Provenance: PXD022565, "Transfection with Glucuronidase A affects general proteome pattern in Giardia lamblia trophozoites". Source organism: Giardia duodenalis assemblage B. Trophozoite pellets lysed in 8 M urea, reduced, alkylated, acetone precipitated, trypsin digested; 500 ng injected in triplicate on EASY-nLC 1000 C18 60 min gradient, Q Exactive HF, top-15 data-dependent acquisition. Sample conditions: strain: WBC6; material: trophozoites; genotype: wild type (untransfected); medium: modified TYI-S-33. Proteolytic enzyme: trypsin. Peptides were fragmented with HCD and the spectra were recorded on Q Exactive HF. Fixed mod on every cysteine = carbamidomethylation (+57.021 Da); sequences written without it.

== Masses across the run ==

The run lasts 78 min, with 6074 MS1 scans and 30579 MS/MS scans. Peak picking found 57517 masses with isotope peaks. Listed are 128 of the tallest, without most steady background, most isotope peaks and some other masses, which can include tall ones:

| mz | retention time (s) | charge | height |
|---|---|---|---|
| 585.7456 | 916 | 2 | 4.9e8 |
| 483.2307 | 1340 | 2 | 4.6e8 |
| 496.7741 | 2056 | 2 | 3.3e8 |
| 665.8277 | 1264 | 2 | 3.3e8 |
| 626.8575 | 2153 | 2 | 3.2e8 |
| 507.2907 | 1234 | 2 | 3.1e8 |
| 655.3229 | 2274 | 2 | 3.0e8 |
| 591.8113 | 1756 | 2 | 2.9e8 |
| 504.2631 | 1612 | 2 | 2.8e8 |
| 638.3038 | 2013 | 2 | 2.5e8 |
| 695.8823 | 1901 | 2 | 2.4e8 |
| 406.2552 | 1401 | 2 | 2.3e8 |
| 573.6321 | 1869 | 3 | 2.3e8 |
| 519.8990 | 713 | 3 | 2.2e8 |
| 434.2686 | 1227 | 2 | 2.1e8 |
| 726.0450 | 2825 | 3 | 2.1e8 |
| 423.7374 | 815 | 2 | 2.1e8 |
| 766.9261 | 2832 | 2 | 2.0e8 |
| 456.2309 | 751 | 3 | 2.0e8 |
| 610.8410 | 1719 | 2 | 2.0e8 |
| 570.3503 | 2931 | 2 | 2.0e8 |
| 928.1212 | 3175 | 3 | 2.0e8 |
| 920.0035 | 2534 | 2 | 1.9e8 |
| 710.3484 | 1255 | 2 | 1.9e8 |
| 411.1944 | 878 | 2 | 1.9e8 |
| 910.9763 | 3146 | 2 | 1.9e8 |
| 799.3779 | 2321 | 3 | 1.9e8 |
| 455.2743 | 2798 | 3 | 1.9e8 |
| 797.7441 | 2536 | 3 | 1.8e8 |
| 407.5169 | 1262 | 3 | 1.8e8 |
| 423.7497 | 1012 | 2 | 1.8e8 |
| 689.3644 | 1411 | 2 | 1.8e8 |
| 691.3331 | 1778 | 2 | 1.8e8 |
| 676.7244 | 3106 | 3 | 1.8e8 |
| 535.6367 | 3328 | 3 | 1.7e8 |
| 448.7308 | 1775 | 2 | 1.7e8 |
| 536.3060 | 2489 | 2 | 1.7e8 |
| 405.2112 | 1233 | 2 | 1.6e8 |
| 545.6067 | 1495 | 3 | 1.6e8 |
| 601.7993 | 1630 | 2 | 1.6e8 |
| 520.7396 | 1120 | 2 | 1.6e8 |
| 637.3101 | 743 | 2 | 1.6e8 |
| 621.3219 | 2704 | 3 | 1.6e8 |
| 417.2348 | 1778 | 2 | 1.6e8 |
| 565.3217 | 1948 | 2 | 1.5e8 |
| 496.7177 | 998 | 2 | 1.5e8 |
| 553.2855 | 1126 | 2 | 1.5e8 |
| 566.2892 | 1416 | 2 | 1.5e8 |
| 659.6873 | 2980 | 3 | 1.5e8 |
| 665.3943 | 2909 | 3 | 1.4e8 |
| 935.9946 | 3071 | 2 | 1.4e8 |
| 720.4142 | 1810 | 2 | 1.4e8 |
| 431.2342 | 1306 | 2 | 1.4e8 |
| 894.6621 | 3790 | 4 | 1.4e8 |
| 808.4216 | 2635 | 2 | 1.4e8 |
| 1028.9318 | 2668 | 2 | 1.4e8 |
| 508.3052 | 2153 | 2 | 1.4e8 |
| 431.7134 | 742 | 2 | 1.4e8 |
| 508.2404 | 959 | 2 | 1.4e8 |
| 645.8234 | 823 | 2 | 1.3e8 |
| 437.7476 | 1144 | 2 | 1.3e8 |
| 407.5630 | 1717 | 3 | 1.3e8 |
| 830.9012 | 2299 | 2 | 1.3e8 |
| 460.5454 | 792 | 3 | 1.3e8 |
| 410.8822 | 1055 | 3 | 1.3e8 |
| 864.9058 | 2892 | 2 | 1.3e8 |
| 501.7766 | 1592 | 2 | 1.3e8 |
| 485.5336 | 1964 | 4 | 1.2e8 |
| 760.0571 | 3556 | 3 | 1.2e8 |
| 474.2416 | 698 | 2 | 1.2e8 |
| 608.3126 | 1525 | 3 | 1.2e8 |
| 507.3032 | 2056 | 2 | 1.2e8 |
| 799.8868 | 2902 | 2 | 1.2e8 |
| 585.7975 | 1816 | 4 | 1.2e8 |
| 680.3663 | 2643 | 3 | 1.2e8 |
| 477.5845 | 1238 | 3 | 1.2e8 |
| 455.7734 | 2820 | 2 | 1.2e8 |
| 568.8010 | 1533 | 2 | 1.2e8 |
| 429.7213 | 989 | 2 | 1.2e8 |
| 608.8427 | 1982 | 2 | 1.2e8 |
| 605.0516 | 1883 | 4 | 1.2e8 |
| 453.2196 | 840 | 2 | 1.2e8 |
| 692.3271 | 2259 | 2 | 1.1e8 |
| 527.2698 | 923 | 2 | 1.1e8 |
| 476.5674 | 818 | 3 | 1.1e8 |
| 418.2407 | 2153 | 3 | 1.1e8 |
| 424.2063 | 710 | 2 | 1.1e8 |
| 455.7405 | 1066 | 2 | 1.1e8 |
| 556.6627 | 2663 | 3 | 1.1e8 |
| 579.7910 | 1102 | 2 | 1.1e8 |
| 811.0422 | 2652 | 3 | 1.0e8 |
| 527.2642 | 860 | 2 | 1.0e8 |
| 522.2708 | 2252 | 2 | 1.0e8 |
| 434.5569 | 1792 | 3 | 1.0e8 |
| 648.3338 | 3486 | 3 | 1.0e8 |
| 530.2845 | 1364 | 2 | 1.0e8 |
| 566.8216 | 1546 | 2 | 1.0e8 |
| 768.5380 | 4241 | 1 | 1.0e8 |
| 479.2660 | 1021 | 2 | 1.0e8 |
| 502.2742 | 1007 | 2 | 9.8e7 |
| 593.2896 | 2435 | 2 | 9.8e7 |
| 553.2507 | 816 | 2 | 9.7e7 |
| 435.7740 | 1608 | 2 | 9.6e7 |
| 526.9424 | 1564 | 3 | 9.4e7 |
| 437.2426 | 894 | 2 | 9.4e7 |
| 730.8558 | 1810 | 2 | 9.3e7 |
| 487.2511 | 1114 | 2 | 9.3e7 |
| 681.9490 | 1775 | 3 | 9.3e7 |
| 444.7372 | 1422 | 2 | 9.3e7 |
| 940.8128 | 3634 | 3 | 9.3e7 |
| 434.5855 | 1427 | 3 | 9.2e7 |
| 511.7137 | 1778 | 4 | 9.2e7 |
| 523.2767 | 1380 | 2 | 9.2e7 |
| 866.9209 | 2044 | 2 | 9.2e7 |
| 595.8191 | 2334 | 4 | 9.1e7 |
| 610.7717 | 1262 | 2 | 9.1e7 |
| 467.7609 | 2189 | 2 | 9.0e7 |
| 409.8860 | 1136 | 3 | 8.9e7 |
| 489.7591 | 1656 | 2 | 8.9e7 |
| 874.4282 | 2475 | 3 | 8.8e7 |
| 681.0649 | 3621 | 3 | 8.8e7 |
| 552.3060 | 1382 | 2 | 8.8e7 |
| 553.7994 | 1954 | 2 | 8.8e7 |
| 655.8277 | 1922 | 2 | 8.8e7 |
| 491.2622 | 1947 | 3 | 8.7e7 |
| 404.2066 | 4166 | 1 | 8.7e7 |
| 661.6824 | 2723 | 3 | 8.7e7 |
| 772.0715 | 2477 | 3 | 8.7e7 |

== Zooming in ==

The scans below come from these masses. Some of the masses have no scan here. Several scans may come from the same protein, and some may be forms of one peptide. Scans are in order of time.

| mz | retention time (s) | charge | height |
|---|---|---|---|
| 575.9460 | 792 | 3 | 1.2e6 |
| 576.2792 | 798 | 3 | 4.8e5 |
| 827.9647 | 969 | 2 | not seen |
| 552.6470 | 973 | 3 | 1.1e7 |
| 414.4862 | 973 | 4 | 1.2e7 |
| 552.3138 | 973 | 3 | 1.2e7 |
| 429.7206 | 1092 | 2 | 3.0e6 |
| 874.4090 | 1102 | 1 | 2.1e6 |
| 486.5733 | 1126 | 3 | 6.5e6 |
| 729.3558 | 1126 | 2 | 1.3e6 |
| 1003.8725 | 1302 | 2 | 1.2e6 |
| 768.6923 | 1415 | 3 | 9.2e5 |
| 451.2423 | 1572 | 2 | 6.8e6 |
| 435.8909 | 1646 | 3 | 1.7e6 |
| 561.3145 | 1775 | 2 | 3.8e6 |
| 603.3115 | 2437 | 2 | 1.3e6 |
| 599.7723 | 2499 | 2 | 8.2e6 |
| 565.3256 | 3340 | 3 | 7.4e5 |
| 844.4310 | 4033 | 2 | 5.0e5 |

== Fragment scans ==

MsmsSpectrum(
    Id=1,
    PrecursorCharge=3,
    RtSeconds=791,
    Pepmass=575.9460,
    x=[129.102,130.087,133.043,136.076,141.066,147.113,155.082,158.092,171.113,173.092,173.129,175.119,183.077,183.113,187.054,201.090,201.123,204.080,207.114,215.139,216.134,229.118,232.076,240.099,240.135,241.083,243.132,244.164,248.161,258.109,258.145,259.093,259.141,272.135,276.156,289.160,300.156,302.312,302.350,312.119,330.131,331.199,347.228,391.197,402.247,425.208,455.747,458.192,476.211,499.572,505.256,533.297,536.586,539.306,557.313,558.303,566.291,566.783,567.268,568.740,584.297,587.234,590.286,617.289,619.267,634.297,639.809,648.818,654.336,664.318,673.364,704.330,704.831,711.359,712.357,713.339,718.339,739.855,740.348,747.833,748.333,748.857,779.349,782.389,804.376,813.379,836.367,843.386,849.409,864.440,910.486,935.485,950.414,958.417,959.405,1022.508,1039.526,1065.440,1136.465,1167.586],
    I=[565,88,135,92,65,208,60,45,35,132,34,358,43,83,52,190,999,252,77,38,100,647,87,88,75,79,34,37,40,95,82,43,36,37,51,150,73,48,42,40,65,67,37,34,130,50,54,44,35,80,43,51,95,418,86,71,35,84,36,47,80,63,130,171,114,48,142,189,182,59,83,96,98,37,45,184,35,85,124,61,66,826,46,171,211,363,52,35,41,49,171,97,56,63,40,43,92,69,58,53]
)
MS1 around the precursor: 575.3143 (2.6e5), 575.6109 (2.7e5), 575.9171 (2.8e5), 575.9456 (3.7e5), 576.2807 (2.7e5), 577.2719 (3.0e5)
ID: VEAEEQEKQDHLNR isolated at M+1 - very high, 99%
Explained peaks: a2 201.123 | y12^2 748.857 | b2 229.118 | y4 539.306 | y13^2 813.379 | y1 175.119 | y13-18^2 804.376 | y10^2 648.818 | y11^2 713.339 | y5 654.336 | y7 910.486 | y6 782.389 | y2 289.160 | y10-18^2 639.809 | y3 402.247 | y12-17^2 740.348 | y11-17^2 704.831 | y11-18^2 704.330 | int(EQ) 258.109 | y8 1039.526 | int(EQ-18) 240.099 | y12-18^2 739.855 | int(EK) 258.145 | y12^3 499.572 | y9^2 584.297 | int(EE-18) 241.083 | int(EK-18) 240.135 | b3 300.156 | int(EAE) 330.131 | y7^2 455.747 | y9 1167.586 | y1-17 158.092 | int(EE) 259.093 | y8-17 1022.508 | int(EAE-18) 312.119 | y2-17 272.135

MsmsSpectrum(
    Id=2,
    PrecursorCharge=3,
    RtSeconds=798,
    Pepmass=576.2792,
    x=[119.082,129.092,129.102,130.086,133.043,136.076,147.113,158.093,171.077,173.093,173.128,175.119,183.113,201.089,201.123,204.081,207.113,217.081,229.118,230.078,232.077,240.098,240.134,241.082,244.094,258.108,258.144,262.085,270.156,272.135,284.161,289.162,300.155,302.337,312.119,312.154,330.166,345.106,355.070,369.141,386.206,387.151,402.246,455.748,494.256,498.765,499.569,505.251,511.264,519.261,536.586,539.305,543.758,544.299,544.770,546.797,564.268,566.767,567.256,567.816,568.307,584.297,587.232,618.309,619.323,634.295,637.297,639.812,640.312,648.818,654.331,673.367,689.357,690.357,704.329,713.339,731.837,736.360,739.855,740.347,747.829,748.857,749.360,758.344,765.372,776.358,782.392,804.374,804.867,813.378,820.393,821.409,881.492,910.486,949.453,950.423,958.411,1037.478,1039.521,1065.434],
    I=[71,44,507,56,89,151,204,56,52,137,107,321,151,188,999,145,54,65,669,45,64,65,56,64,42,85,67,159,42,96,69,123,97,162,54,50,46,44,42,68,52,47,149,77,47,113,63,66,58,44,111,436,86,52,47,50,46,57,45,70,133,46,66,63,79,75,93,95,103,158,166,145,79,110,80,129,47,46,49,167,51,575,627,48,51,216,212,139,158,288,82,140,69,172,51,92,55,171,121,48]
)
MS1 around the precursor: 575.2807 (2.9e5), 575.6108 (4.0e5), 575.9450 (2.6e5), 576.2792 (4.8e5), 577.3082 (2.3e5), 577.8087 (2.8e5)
ID: VEAEEQEKQDHLNR isolated at M+2 - very high, 99%
Explained peaks: a2 201.123 | b2 229.118 | y12^2 iso1 749.360 | y12^2 748.857 | y4 539.305 | y1 175.119 | y13^2 813.378 | y6 782.392 | int(EA) 201.089 | y7 910.486 | y12-17^2 740.347 | y5 654.331 | y13-17^2 804.867 | y10^2 648.818 | y3 402.246 | y13-18^2 804.374 | int(EA-28) 173.093 | y11^2 713.339 | y2 289.162 | y8 1039.521 | y10-18^2 iso1 640.312 | b3 300.155 | y2-17 272.135 | y10-18^2 639.812 | int(EQ) 258.108 | y11-18^2 704.329 | y7^2 455.748 | int(EEQ-18) 369.141 | int(EK) 258.144 | int(EQ-18) 240.098 | y8-18^2 511.264 | int(EK-18) 240.134 | y1-17 158.093 | int(QEK) 386.206 | y12-18^2 739.855 | int(EEQ) 387.151 | y9^2 584.297 | y4^2 270.156 | int(QD) 244.094

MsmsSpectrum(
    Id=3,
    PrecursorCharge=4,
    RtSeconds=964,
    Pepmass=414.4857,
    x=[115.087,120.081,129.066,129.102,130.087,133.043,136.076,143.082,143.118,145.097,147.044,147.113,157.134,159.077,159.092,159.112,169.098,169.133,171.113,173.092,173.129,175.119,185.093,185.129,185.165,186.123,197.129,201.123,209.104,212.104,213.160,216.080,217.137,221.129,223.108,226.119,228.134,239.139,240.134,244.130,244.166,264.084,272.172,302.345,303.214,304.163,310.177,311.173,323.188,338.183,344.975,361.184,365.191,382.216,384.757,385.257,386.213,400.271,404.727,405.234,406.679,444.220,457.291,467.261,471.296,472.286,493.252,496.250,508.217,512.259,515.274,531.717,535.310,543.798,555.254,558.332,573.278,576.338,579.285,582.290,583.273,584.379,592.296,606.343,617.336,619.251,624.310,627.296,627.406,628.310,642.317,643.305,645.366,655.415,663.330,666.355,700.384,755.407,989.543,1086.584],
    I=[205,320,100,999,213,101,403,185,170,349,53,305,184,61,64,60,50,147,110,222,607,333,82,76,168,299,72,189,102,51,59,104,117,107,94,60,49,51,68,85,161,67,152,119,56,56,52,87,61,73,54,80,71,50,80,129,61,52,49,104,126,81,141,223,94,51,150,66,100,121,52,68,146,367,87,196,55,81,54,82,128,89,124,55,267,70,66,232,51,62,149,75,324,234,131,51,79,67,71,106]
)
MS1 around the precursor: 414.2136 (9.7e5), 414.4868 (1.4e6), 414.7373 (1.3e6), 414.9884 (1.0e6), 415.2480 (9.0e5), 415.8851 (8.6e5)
ID: AAIGAGKPSGSISTGKPR - very high, 99%
Explained peaks: y11^2 543.798 | y1 175.119 | y6 645.366 | y15^3 467.261 | a2 115.087 | y5 558.332 | b2 143.082 | y2 272.172 | y4 457.291 | y11 1086.584 | y15^2 700.384 | y10 989.543 | y6^2 323.188 | y3 400.271

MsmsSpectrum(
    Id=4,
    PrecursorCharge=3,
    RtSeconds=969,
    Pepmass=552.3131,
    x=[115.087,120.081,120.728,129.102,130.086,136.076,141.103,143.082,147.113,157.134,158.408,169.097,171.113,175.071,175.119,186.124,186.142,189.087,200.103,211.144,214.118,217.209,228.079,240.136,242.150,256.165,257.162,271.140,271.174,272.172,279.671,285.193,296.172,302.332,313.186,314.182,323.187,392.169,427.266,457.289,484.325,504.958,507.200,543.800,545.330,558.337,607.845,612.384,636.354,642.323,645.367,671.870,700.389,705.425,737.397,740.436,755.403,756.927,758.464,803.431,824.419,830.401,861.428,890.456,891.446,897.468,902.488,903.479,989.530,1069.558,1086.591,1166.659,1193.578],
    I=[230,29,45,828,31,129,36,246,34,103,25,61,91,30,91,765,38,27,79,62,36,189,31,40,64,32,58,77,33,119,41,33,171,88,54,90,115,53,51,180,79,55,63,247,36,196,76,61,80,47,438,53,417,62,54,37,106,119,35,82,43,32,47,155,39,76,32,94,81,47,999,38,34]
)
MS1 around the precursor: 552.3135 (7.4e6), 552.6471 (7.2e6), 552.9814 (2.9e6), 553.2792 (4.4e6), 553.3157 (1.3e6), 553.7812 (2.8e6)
The same neutral mass as scan 3, in a different charge state and at about the same time. The peaks in common include scan 3's y4, y5, y6, y6^2, y10, y11, y11^2 and y15^2.
ID: AAIGAGKPSGSISTGKPR - very high, 99%
Explained peaks: y11 1086.591 | int(GK) 186.124 | y6 645.367 | y15^2 700.389 | y11^2 543.800 | b2 143.082 | a2 115.087 | y5 558.337 | y4 457.289 | y2 272.172 | y16^2 756.927 | y6^2 323.187 | y1 175.119 | int(IG) 171.113 | y6-18^2 314.182 | y10 989.530 | y13^2 636.354 | b11 897.468 | y12^2 607.845 | int(AIG) 242.150 | int(AGK) 257.162 | y16^3 504.958 | b4 313.186 | y14^2 671.870 | y11-17 1069.558 | y5^2 279.671 | y7-18 740.436 | a4 285.193 | b3 256.165 | int(ST) 189.087

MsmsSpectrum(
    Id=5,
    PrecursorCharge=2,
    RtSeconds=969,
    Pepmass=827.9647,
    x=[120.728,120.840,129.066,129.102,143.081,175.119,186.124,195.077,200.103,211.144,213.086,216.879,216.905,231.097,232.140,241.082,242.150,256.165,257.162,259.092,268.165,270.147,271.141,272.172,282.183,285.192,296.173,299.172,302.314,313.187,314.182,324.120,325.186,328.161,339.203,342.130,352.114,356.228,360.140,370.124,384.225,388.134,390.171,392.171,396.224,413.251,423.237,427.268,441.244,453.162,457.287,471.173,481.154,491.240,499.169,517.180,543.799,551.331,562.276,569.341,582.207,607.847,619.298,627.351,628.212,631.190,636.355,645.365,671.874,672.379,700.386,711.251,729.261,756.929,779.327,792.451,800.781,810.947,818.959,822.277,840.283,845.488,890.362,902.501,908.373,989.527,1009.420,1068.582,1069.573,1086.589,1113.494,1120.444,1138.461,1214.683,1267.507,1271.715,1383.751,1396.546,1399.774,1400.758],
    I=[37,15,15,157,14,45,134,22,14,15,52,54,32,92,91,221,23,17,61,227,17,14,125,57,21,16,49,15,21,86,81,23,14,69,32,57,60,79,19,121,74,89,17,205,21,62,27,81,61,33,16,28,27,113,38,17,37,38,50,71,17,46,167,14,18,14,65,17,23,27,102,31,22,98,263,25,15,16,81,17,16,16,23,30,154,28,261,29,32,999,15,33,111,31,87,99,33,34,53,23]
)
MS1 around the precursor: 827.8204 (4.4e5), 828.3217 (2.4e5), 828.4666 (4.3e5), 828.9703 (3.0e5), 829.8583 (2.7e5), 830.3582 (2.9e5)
The same neutral mass as scan 3, at another charge and at about the same time. The peaks in common include that scan's y1, y2, y4, y6, y10, y11, y11^2 and y15^2.
ID: AAIGAGKPSGSISTGKPR - very high, 99%
Explained peaks: y11 1086.589 | y15^2 700.386 | y13 1271.715 | y16^2 756.929 | b4 313.187 | parent-18^2 818.959 | int(GAGK) 314.182 | a5 356.228 | b5 384.225 | b7 569.341 | y13^2 636.355 | a6 413.251 | b6 441.244 | int(AGK) 257.162 | y2 272.172 | y15 1399.774 | y12^2 607.847 | y1 175.119 | b7-18 551.331 | y11^2 543.799 | b16 1383.751 | y11-17 1069.573 | y12 1214.683 | y9 902.501 | y11-18 1068.582 | y10 989.527 | y14^2 iso1 672.379 | b6-18 423.237 | y17^2 792.451 | int(AIG) 242.150 | y14^2 671.874 | b3 256.165 | y6 645.365 | y4 457.287 | a4 285.192 | y8 845.488 | int(IGAG) 299.172 | b2 143.081 | y6-18 627.351
Likely also present: EEEEETECGAVCGR/2 at m/z 827.82, with y2 232.140 | b2 259.092 | b3 388.134 | y3 392.171 | y4 491.240 | b4 517.180 | y5 562.276 | y6 619.298 | y7 779.327 | y8 908.373 | y9 1009.420 | y10 1138.461 | y11 1267.507 | y12 1396.546

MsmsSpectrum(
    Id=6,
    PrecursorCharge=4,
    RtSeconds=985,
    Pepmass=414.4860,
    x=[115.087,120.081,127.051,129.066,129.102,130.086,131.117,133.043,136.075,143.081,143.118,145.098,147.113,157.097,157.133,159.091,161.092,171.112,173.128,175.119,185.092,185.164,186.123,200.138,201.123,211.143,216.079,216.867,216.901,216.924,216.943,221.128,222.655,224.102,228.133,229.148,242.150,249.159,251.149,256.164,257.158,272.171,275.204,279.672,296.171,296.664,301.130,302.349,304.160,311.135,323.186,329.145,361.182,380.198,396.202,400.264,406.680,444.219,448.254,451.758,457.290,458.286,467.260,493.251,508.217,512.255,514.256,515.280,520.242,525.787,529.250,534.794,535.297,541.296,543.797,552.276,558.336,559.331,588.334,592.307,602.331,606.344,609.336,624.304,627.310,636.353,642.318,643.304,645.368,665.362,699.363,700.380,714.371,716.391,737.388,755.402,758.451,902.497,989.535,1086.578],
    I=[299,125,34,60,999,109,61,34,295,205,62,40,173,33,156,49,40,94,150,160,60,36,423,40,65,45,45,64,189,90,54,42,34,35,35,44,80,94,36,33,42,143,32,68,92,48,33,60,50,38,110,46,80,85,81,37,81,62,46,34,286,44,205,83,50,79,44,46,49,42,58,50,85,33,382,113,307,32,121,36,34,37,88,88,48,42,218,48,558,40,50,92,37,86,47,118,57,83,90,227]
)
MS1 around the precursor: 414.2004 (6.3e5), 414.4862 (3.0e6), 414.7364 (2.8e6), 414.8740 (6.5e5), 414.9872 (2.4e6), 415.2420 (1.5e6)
The same neutral mass as scan 5, in a different charge state and at about the same time. Shared peaks include scan 5's y4, y6, y9, y10, y11, y11^2, y13^2 and y15^2.
ID: AAIGAGKPSGSISTGKPR - very high, 99%
Explained peaks: y6 645.368 | y11^2 543.797 | y5 558.336 | a2 115.087 | y4 457.290 | y11 1086.578 | y15^3 467.260 | b2 143.081 | y1 175.119 | y2 272.171 | y6^2 323.186 | y15^2 700.380 | y10 989.535 | y9 902.497 | int(AIG) 242.150 | y5^2 279.672 | y7 758.451 | y11-18^2 534.794 | y14^3 448.254 | int(PSGS) 329.145 | y4^2 229.148 | int(AGK) 257.158 | y13^2 636.353 | y3 400.264 | y9^2 451.758 | b3 256.164

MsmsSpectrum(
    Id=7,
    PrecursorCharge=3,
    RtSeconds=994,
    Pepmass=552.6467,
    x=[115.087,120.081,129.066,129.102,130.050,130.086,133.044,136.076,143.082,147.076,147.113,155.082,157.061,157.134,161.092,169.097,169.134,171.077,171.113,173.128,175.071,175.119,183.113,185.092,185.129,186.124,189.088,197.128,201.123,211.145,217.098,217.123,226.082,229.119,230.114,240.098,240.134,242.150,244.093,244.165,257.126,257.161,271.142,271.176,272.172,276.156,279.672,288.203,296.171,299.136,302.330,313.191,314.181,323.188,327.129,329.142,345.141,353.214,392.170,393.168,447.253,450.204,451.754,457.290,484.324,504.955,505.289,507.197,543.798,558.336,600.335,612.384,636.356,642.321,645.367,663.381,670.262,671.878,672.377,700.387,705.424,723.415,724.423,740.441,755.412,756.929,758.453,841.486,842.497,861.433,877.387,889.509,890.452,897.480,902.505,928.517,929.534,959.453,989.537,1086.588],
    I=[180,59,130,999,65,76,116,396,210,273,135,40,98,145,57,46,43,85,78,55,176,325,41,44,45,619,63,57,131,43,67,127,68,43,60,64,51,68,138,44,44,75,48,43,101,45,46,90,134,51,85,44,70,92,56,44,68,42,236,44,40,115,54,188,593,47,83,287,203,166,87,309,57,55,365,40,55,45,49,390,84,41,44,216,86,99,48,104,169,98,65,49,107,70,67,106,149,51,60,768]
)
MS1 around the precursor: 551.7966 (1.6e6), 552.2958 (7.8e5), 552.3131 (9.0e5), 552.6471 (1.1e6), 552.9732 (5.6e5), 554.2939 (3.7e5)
ID: AAIGAGKPSGSISTGKPR isolated at M+1 - very high, 99%
Explained peaks: y11 1086.588 | y15^2 700.387 | y6 645.367 | y1 175.119 | y7-18 740.441 | b2 143.082 | y11^2 543.798 | y4 457.290 | a2 115.087 | y5 558.336 | y2 272.172 | y16^2 756.929 | y6^2 323.188 | y16^3 iso1 505.289 | int(AGK) 257.161 | y6-18^2 314.181 | b11 897.480 | int(AIG) 242.150 | y9 902.505 | y10 989.537 | y13^2 636.356 | y9^2 451.754 | y14^2 iso1 672.377 | y7 758.453 | y16^3 504.955 | y5^2 279.672 | y14^2 671.878 | b4 313.191

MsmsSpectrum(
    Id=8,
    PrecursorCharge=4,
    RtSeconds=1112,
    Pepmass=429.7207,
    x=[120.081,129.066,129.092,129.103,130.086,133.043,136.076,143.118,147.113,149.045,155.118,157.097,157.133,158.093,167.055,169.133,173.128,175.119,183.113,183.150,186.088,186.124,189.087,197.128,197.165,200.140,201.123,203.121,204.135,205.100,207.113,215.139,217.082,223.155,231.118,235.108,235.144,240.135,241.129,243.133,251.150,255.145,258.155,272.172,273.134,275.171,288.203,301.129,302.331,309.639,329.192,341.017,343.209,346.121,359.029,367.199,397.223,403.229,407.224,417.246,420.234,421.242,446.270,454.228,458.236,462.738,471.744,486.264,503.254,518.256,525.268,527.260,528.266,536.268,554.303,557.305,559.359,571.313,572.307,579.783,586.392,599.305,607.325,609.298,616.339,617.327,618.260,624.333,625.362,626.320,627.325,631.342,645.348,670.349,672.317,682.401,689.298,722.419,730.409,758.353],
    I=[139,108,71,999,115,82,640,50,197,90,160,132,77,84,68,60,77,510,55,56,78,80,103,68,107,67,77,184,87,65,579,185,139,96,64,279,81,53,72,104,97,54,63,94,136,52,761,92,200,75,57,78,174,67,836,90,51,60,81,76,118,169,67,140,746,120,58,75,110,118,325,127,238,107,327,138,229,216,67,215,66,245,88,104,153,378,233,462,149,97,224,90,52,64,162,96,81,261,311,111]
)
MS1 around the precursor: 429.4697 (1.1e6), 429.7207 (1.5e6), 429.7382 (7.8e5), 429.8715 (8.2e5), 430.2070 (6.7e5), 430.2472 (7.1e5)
ID: TRAEVSEEMKHEIR isolated at M+1 - very high, 99%
Explained peaks: y2 288.203 | b4 458.236 | y1 175.119 | y4 554.303 | b6-18 iso1 627.325 | y9^2 579.783 | b5 557.305 | y8-18^2 527.260 | y7-18^2 462.738 | y8^2 536.268 | b6-18 626.320 | y5 682.401 | y1-17 158.093 | y6^2 407.224 | y3 417.246 | b2-17 241.129 | b2 258.155 | y7^2 471.744 | b3 329.192

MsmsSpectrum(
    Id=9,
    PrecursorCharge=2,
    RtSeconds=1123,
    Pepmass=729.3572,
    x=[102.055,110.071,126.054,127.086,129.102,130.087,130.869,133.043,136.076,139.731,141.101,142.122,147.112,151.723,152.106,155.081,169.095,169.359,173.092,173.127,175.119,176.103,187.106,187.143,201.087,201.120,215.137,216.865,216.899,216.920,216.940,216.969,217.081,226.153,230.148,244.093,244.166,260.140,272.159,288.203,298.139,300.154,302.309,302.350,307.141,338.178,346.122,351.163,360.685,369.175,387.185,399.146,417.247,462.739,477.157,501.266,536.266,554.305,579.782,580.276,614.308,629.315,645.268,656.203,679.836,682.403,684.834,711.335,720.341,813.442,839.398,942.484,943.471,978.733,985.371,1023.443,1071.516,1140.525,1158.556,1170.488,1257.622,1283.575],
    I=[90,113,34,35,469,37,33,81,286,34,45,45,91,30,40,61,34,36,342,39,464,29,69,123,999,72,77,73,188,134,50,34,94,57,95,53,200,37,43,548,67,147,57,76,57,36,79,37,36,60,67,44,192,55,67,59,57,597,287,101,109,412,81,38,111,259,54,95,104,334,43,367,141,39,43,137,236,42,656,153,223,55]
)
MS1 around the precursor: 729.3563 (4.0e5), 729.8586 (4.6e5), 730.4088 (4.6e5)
ID: AEVSEEMKHEIR - very high, 99%
Explained peaks: b2 201.087 | y9 1158.556 | y4 554.305 | y2 288.203 | y1 175.119 | y10^2 629.315 | y7 942.484 | a2 173.092 | y6 813.442 | y9^2 579.782 | y5 682.403 | y8 1071.516 | y10 1257.622 | y3 417.247 | b10 1170.488 | b3 300.154 | b9-18 1023.443 | immonium H 110.071 | parent-18^2 720.341 | int(SE) 217.081 | immonium E 102.055 | b6 645.268 | int(SEE) 346.122 | int(VS) 187.106 | b4 387.185 | b4-18 369.175 | y8^2 536.266 | y7-18^2 462.739 | b11 1283.575 | y11-18^2 684.834 | a3 272.159 | y9-18 1140.525 | int(MK) 260.140 | int(VS-18) 169.095

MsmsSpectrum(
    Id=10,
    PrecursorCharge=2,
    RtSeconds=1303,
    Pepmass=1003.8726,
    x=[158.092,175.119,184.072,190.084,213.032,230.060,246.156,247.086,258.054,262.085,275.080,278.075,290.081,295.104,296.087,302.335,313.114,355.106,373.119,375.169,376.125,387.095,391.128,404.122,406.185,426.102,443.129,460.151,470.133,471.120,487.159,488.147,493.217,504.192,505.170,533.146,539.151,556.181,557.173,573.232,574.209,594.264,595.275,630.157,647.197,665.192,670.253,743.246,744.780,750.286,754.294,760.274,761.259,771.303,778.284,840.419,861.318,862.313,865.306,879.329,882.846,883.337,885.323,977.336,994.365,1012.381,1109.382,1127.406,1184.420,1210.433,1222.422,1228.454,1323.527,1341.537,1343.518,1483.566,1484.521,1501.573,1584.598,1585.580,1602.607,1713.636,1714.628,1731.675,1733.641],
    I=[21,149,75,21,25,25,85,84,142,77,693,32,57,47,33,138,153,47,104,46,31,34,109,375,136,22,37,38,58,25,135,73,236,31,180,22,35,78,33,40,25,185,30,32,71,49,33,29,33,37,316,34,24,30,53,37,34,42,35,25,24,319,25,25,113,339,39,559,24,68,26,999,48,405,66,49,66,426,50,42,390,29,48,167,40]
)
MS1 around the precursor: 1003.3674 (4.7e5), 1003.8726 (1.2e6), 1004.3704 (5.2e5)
ID: NCETCLTDEECTSCAR isolated at M+1 - very high, 99%
Explained peaks: y10 1228.454 | b2 275.080 | y9 1127.406 | y12 1501.573 | y11 1341.537 | y13 1602.607 | b3 404.122 | y8 1012.381 | y7 883.337 | y6 754.294 | y4 493.217 | y5 594.264 | b4 505.170 | y1 175.119 | b2-17 258.054 | y3 406.185 | b4-18 487.159 | b8 994.365 | int(CET) 391.128 | int(CET-18) 373.119 | y2 246.156 | a2 247.086 | int(TC) 262.085 | b4-17 488.147 | y10-18 1210.433 | int(CE) 290.081 | b6 778.284 | y13-18 1584.598 | y12-18 1483.566 | y11-18 1323.527 | y14-17 1714.628 | int(TCL) 375.169 | b7-17 862.313 | y13-17 1585.580 | a6 750.286 | b7-18 861.318 | b3-17 387.095 | b6-18 760.274 | a3 376.125 | y14-18 1713.636 | b7 879.329 | b8-17 977.336 | b6-17 761.259 | y1-17 158.092

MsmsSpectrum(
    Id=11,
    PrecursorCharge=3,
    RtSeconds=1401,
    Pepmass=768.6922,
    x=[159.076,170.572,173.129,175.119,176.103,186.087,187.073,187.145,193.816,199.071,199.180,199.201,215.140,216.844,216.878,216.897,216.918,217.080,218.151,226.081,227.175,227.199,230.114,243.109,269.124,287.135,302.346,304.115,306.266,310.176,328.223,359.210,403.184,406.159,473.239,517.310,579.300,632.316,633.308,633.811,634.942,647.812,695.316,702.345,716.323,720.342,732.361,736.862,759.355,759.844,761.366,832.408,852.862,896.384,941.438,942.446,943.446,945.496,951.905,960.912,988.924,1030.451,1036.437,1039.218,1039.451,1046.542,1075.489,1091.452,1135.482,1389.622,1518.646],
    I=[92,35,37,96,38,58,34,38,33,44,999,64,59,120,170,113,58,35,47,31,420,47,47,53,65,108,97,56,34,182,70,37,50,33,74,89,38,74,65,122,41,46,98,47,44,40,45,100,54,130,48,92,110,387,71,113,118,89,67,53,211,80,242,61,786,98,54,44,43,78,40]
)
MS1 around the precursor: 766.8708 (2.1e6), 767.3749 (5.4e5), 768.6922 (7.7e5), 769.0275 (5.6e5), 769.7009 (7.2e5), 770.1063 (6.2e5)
ID: LITGQSGEEGESERETQYYK - high, 90%
Explained peaks: a2 199.180 | y18^2 1039.451 | b2 227.175 | y15^2 896.384 | y17^2 988.924 | y2 310.176 | y12^2 759.844 | y14^2 852.862 | int(TGQ) 287.135 | y11^2 695.316 | int(TG) 159.076 | y18-18^2 1030.451 | y11 1389.622 | y3 473.239 | b3 328.223 | y16-17^2 951.905 | int(TGQ-18) 269.124 | int(IT) 215.140 | int(GQ) 186.087 | y5 702.345 | int(TQ) 230.114 | int(ES-18) 199.071 | int(IT-28) 187.145 | int(ES) 217.080

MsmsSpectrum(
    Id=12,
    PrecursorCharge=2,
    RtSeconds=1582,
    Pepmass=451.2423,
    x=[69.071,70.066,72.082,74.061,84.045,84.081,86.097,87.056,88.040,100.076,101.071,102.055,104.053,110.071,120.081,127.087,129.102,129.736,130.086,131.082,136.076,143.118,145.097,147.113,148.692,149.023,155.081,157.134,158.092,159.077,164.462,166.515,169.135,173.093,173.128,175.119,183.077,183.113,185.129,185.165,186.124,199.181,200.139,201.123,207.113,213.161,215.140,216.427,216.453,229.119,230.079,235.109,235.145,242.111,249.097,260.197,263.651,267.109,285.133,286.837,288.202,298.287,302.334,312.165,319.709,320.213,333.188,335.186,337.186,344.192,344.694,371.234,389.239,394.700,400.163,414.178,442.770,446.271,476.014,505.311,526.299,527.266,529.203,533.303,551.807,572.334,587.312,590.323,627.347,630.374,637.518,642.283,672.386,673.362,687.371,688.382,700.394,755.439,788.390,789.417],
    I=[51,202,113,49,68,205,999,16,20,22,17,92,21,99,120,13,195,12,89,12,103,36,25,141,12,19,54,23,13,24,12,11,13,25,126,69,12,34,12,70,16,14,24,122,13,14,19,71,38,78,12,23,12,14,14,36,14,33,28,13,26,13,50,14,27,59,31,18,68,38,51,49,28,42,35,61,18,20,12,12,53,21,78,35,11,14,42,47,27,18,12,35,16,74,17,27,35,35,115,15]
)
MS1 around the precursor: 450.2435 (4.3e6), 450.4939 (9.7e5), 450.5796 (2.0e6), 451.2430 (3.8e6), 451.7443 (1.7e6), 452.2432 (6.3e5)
ID: IDFHELK - very high, 99%
Explained peaks: immonium L/I 86.097 | immonium K-17 84.081 | y1-18 129.102 | y1 147.113 | a2 201.123 | immonium F 120.081 | y6 788.390 | immonium H 110.071 | immonium E 102.055 | y1-17 130.086 | b2 229.119 | int(DFHE) 529.203 | y5 673.362 | y5^2 337.186 | immonium E-18 84.045 | int(FHE) 414.178 | y4 526.299 | y3-18 371.234 | y6^2 394.700 | y2 260.197 | b5 642.283 | int(DFH) 400.163 | int(HE) 267.109 | y3 389.239 | int(FH) 285.133 | immonium D 88.040 | int(HE-18) 249.097 | y4^2 263.651

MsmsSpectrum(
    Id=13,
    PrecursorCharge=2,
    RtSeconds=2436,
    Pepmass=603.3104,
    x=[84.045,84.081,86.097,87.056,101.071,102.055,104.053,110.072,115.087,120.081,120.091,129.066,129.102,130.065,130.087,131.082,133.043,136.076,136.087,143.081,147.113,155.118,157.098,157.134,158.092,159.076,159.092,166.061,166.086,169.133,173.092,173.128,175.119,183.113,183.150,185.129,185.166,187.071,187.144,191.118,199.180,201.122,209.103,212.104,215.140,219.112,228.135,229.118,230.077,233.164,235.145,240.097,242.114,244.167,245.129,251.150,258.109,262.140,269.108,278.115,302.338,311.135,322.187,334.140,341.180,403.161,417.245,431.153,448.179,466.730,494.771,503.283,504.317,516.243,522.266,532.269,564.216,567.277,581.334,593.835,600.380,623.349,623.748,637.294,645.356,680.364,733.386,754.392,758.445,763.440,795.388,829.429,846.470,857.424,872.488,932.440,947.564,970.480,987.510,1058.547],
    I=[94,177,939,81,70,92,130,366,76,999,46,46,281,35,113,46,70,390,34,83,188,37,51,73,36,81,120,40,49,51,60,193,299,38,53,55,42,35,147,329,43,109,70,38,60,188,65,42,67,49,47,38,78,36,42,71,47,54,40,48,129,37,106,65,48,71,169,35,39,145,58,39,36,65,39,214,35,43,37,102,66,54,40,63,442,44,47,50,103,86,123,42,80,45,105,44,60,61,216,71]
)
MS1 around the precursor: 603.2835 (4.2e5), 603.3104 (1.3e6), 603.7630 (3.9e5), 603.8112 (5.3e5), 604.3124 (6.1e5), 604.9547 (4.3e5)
ID: FADNILDIER - very high, 99%
Explained peaks: immonium F 120.081 | immonium L/I 86.097 | y5 645.356 | a2 191.118 | y1 175.119 | y8 987.510 | y4 532.269 | b2 219.112 | y3 417.245 | int(LD-28) 201.122 | y7 872.488 | y6 758.445 | immonium E-18 84.045 | immonium E 102.055 | int(AD-28) 159.076 | immonium N 87.056 | y9 1058.547 | int(DN) 230.077 | int(NI) 228.135 | b3 334.140 | y8-17 970.480 | int(LD) 229.118 | b4 448.179 | y1-17 158.092 | int(AD) 187.071 | b4-17 431.153

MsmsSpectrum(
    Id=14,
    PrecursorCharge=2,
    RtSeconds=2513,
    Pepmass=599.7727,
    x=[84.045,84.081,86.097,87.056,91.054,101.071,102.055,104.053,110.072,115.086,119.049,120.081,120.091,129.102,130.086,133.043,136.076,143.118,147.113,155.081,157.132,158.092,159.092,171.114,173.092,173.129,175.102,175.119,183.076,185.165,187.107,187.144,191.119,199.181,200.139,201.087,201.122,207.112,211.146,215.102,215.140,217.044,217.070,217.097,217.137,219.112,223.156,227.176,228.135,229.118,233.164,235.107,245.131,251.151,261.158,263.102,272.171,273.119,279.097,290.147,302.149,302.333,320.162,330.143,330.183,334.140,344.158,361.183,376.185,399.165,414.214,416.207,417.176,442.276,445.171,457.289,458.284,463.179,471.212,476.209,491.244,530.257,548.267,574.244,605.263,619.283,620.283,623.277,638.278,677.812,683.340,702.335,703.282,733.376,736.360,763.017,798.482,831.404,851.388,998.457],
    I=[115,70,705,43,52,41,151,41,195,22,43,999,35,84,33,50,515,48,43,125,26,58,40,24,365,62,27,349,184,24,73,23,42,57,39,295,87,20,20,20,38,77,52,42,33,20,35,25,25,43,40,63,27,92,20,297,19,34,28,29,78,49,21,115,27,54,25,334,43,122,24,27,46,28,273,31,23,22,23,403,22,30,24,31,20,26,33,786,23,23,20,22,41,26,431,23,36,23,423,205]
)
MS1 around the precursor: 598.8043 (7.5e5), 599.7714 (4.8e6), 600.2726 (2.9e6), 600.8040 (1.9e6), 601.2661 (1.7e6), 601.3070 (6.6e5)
ID: EAFDLFDADR - very high, 99%
Explained peaks: immonium F 120.081 | y5 623.277 | immonium L/I 86.097 | y6 736.360 | y7 851.388 | y4 476.209 | a2 173.092 | y1 175.119 | y3 361.183 | int(FD) 263.102 | b2 201.087 | b4-18 445.171 | y8 998.457 | b2-18 183.076 | a1 102.055 | immonium E-18 84.045 | b3-18 330.143 | int(DL-28) 201.122 | int(FD-28) 235.107 | y1-17 158.092 | int(AFD) 334.140 | int(FDL) 376.185 | int(DL) 229.118 | int(AF-28) 191.119 | int(LF-28) 233.164 | y2-17 273.119 | y2 290.147 | y3-17 344.158 | b4 463.179 | a3 320.162 | int(AF) 219.112 | y5-18 605.263 | int(LF) 261.158

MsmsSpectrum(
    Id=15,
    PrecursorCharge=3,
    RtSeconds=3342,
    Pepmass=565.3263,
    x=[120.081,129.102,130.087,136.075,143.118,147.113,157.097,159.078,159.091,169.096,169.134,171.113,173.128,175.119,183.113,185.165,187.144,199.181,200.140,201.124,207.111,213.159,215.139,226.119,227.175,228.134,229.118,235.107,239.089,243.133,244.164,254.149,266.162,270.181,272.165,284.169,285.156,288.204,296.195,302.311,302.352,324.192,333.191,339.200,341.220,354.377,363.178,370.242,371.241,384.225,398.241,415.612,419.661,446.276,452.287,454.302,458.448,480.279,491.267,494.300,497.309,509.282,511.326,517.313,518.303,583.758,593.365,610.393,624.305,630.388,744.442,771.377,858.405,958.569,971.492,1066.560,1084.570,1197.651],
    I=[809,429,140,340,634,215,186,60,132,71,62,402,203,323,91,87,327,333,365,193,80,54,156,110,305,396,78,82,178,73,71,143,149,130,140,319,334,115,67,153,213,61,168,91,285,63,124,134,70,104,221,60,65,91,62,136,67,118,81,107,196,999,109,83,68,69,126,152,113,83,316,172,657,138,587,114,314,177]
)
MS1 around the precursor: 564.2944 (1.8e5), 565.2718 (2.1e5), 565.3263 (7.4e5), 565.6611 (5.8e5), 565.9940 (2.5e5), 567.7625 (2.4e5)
ID: VGLNILILSFDPQHK - very high, 99%
Explained peaks: y4 509.282 | immonium F 120.081 | y7 858.405 | y8 971.492 | a2 129.102 | int(GLN) 285.156 | y2 284.169 | y9 1084.570 | int(LNI) 341.220 | int(GLNI) 398.241 | y1 147.113 | b5 497.309 | b2 157.097 | y10 1197.651 | y6 771.377 | b6 610.393 | y2-18 266.162 | y1-17 130.087 | int(LNIL) 454.302 | b3 270.181 | b6-17 593.365 | int(PQH) 363.178 | b5-17 480.279 | y9-18 1066.560 | y5 624.305 | b4 384.225

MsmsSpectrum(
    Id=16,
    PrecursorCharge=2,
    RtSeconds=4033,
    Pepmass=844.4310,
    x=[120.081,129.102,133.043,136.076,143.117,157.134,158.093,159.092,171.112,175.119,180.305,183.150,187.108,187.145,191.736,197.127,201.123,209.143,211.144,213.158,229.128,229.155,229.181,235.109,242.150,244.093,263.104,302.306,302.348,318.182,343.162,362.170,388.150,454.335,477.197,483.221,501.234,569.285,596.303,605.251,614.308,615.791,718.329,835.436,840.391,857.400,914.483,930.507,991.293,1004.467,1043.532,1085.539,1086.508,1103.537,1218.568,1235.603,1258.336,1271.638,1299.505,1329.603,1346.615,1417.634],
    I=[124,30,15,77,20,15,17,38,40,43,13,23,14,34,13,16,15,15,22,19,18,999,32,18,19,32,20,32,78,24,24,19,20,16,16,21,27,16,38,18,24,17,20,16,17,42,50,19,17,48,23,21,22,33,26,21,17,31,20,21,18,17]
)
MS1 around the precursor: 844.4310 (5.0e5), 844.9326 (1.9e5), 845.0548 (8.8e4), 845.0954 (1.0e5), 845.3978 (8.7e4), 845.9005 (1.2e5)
ID: TGNDLLQDFVDQIPL - very high, 99%
Explained peaks: y2 229.155 | immonium F 120.081 | b9 1004.467 | b8 857.400 | b6-18 596.303 | b10 1103.537 | int(QD) 244.093 | b5 501.234 | b11 1218.568 | b6 614.308 | int(NDL) 343.162 | y2-18 211.144 | b10-17 1086.508 | b12-17 1329.603 | b10-18 1085.539 | b5-18 483.221 | b4 388.150 | int(DF) 263.104 | int(DFV) 362.170 | int(LQ) 242.150 | b12 1346.615 | int(DF-28) 235.109 | parent-18^2 835.436 | int(DFVD) 477.197

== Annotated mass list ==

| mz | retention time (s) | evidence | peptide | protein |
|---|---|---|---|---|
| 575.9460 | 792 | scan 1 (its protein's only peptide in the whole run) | VEAEEQEKQDHLNR isolated at M+1 | Uncharacterized protein (A0A132NYI6) (rests on one peptide) |
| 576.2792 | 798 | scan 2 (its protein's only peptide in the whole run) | VEAEEQEKQDHLNR isolated at M+2 | Uncharacterized protein (A0A132NYI6) (rests on one peptide) |
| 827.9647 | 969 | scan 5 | AAIGAGKPSGSISTGKPR | Caltractin (A0A132NP23) |
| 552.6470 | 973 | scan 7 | AAIGAGKPSGSISTGKPR isolated at M+1 | Caltractin (A0A132NP23) |
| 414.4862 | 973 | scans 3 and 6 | AAIGAGKPSGSISTGKPR | Caltractin (A0A132NP23) |
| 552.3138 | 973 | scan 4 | AAIGAGKPSGSISTGKPR | Caltractin (A0A132NP23) |
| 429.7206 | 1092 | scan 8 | TRAEVSEEMKHEIR isolated at M+1 | Caltractin (A0A132NP23) |
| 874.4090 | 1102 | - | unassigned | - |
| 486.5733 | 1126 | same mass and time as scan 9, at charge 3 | AEVSEEMKHEIR | Caltractin (A0A132NP23) |
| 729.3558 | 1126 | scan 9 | AEVSEEMKHEIR | Caltractin (A0A132NP23) |
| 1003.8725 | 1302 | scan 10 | NCETCLTDEECTSCAR isolated at M+1 | - |
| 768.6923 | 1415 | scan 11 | LITGQSGEEGESERETQYYK | - |
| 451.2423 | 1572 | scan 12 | IDFHELK | Caltractin (A0A132NP23) |
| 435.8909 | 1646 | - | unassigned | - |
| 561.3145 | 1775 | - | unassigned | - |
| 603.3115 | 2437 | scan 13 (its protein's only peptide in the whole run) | FADNILDIER | Uncharacterized protein (A0A132NYI6) (rests on one peptide) |
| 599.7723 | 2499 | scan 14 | EAFDLFDADR | Caltractin (A0A132NP23) |
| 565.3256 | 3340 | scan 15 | VGLNILILSFDPQHK | - |
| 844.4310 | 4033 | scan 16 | TGNDLLQDFVDQIPL | - |

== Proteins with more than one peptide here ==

- Scans 1, 2 and 13: 2 peptides of Uncharacterized protein (QR46_1254, A0A132NYI6). These scans cover residues 96-105 and 137-150 of its 218 residues.
- Scans 3, 4, 5, 6, 7, 8, 9, 12 and 14: 5 peptides of Caltractin (QR46_4256, A0A132NP23). These scans cover residues 4-21, 24-47 and 51-57 of its 176 residues.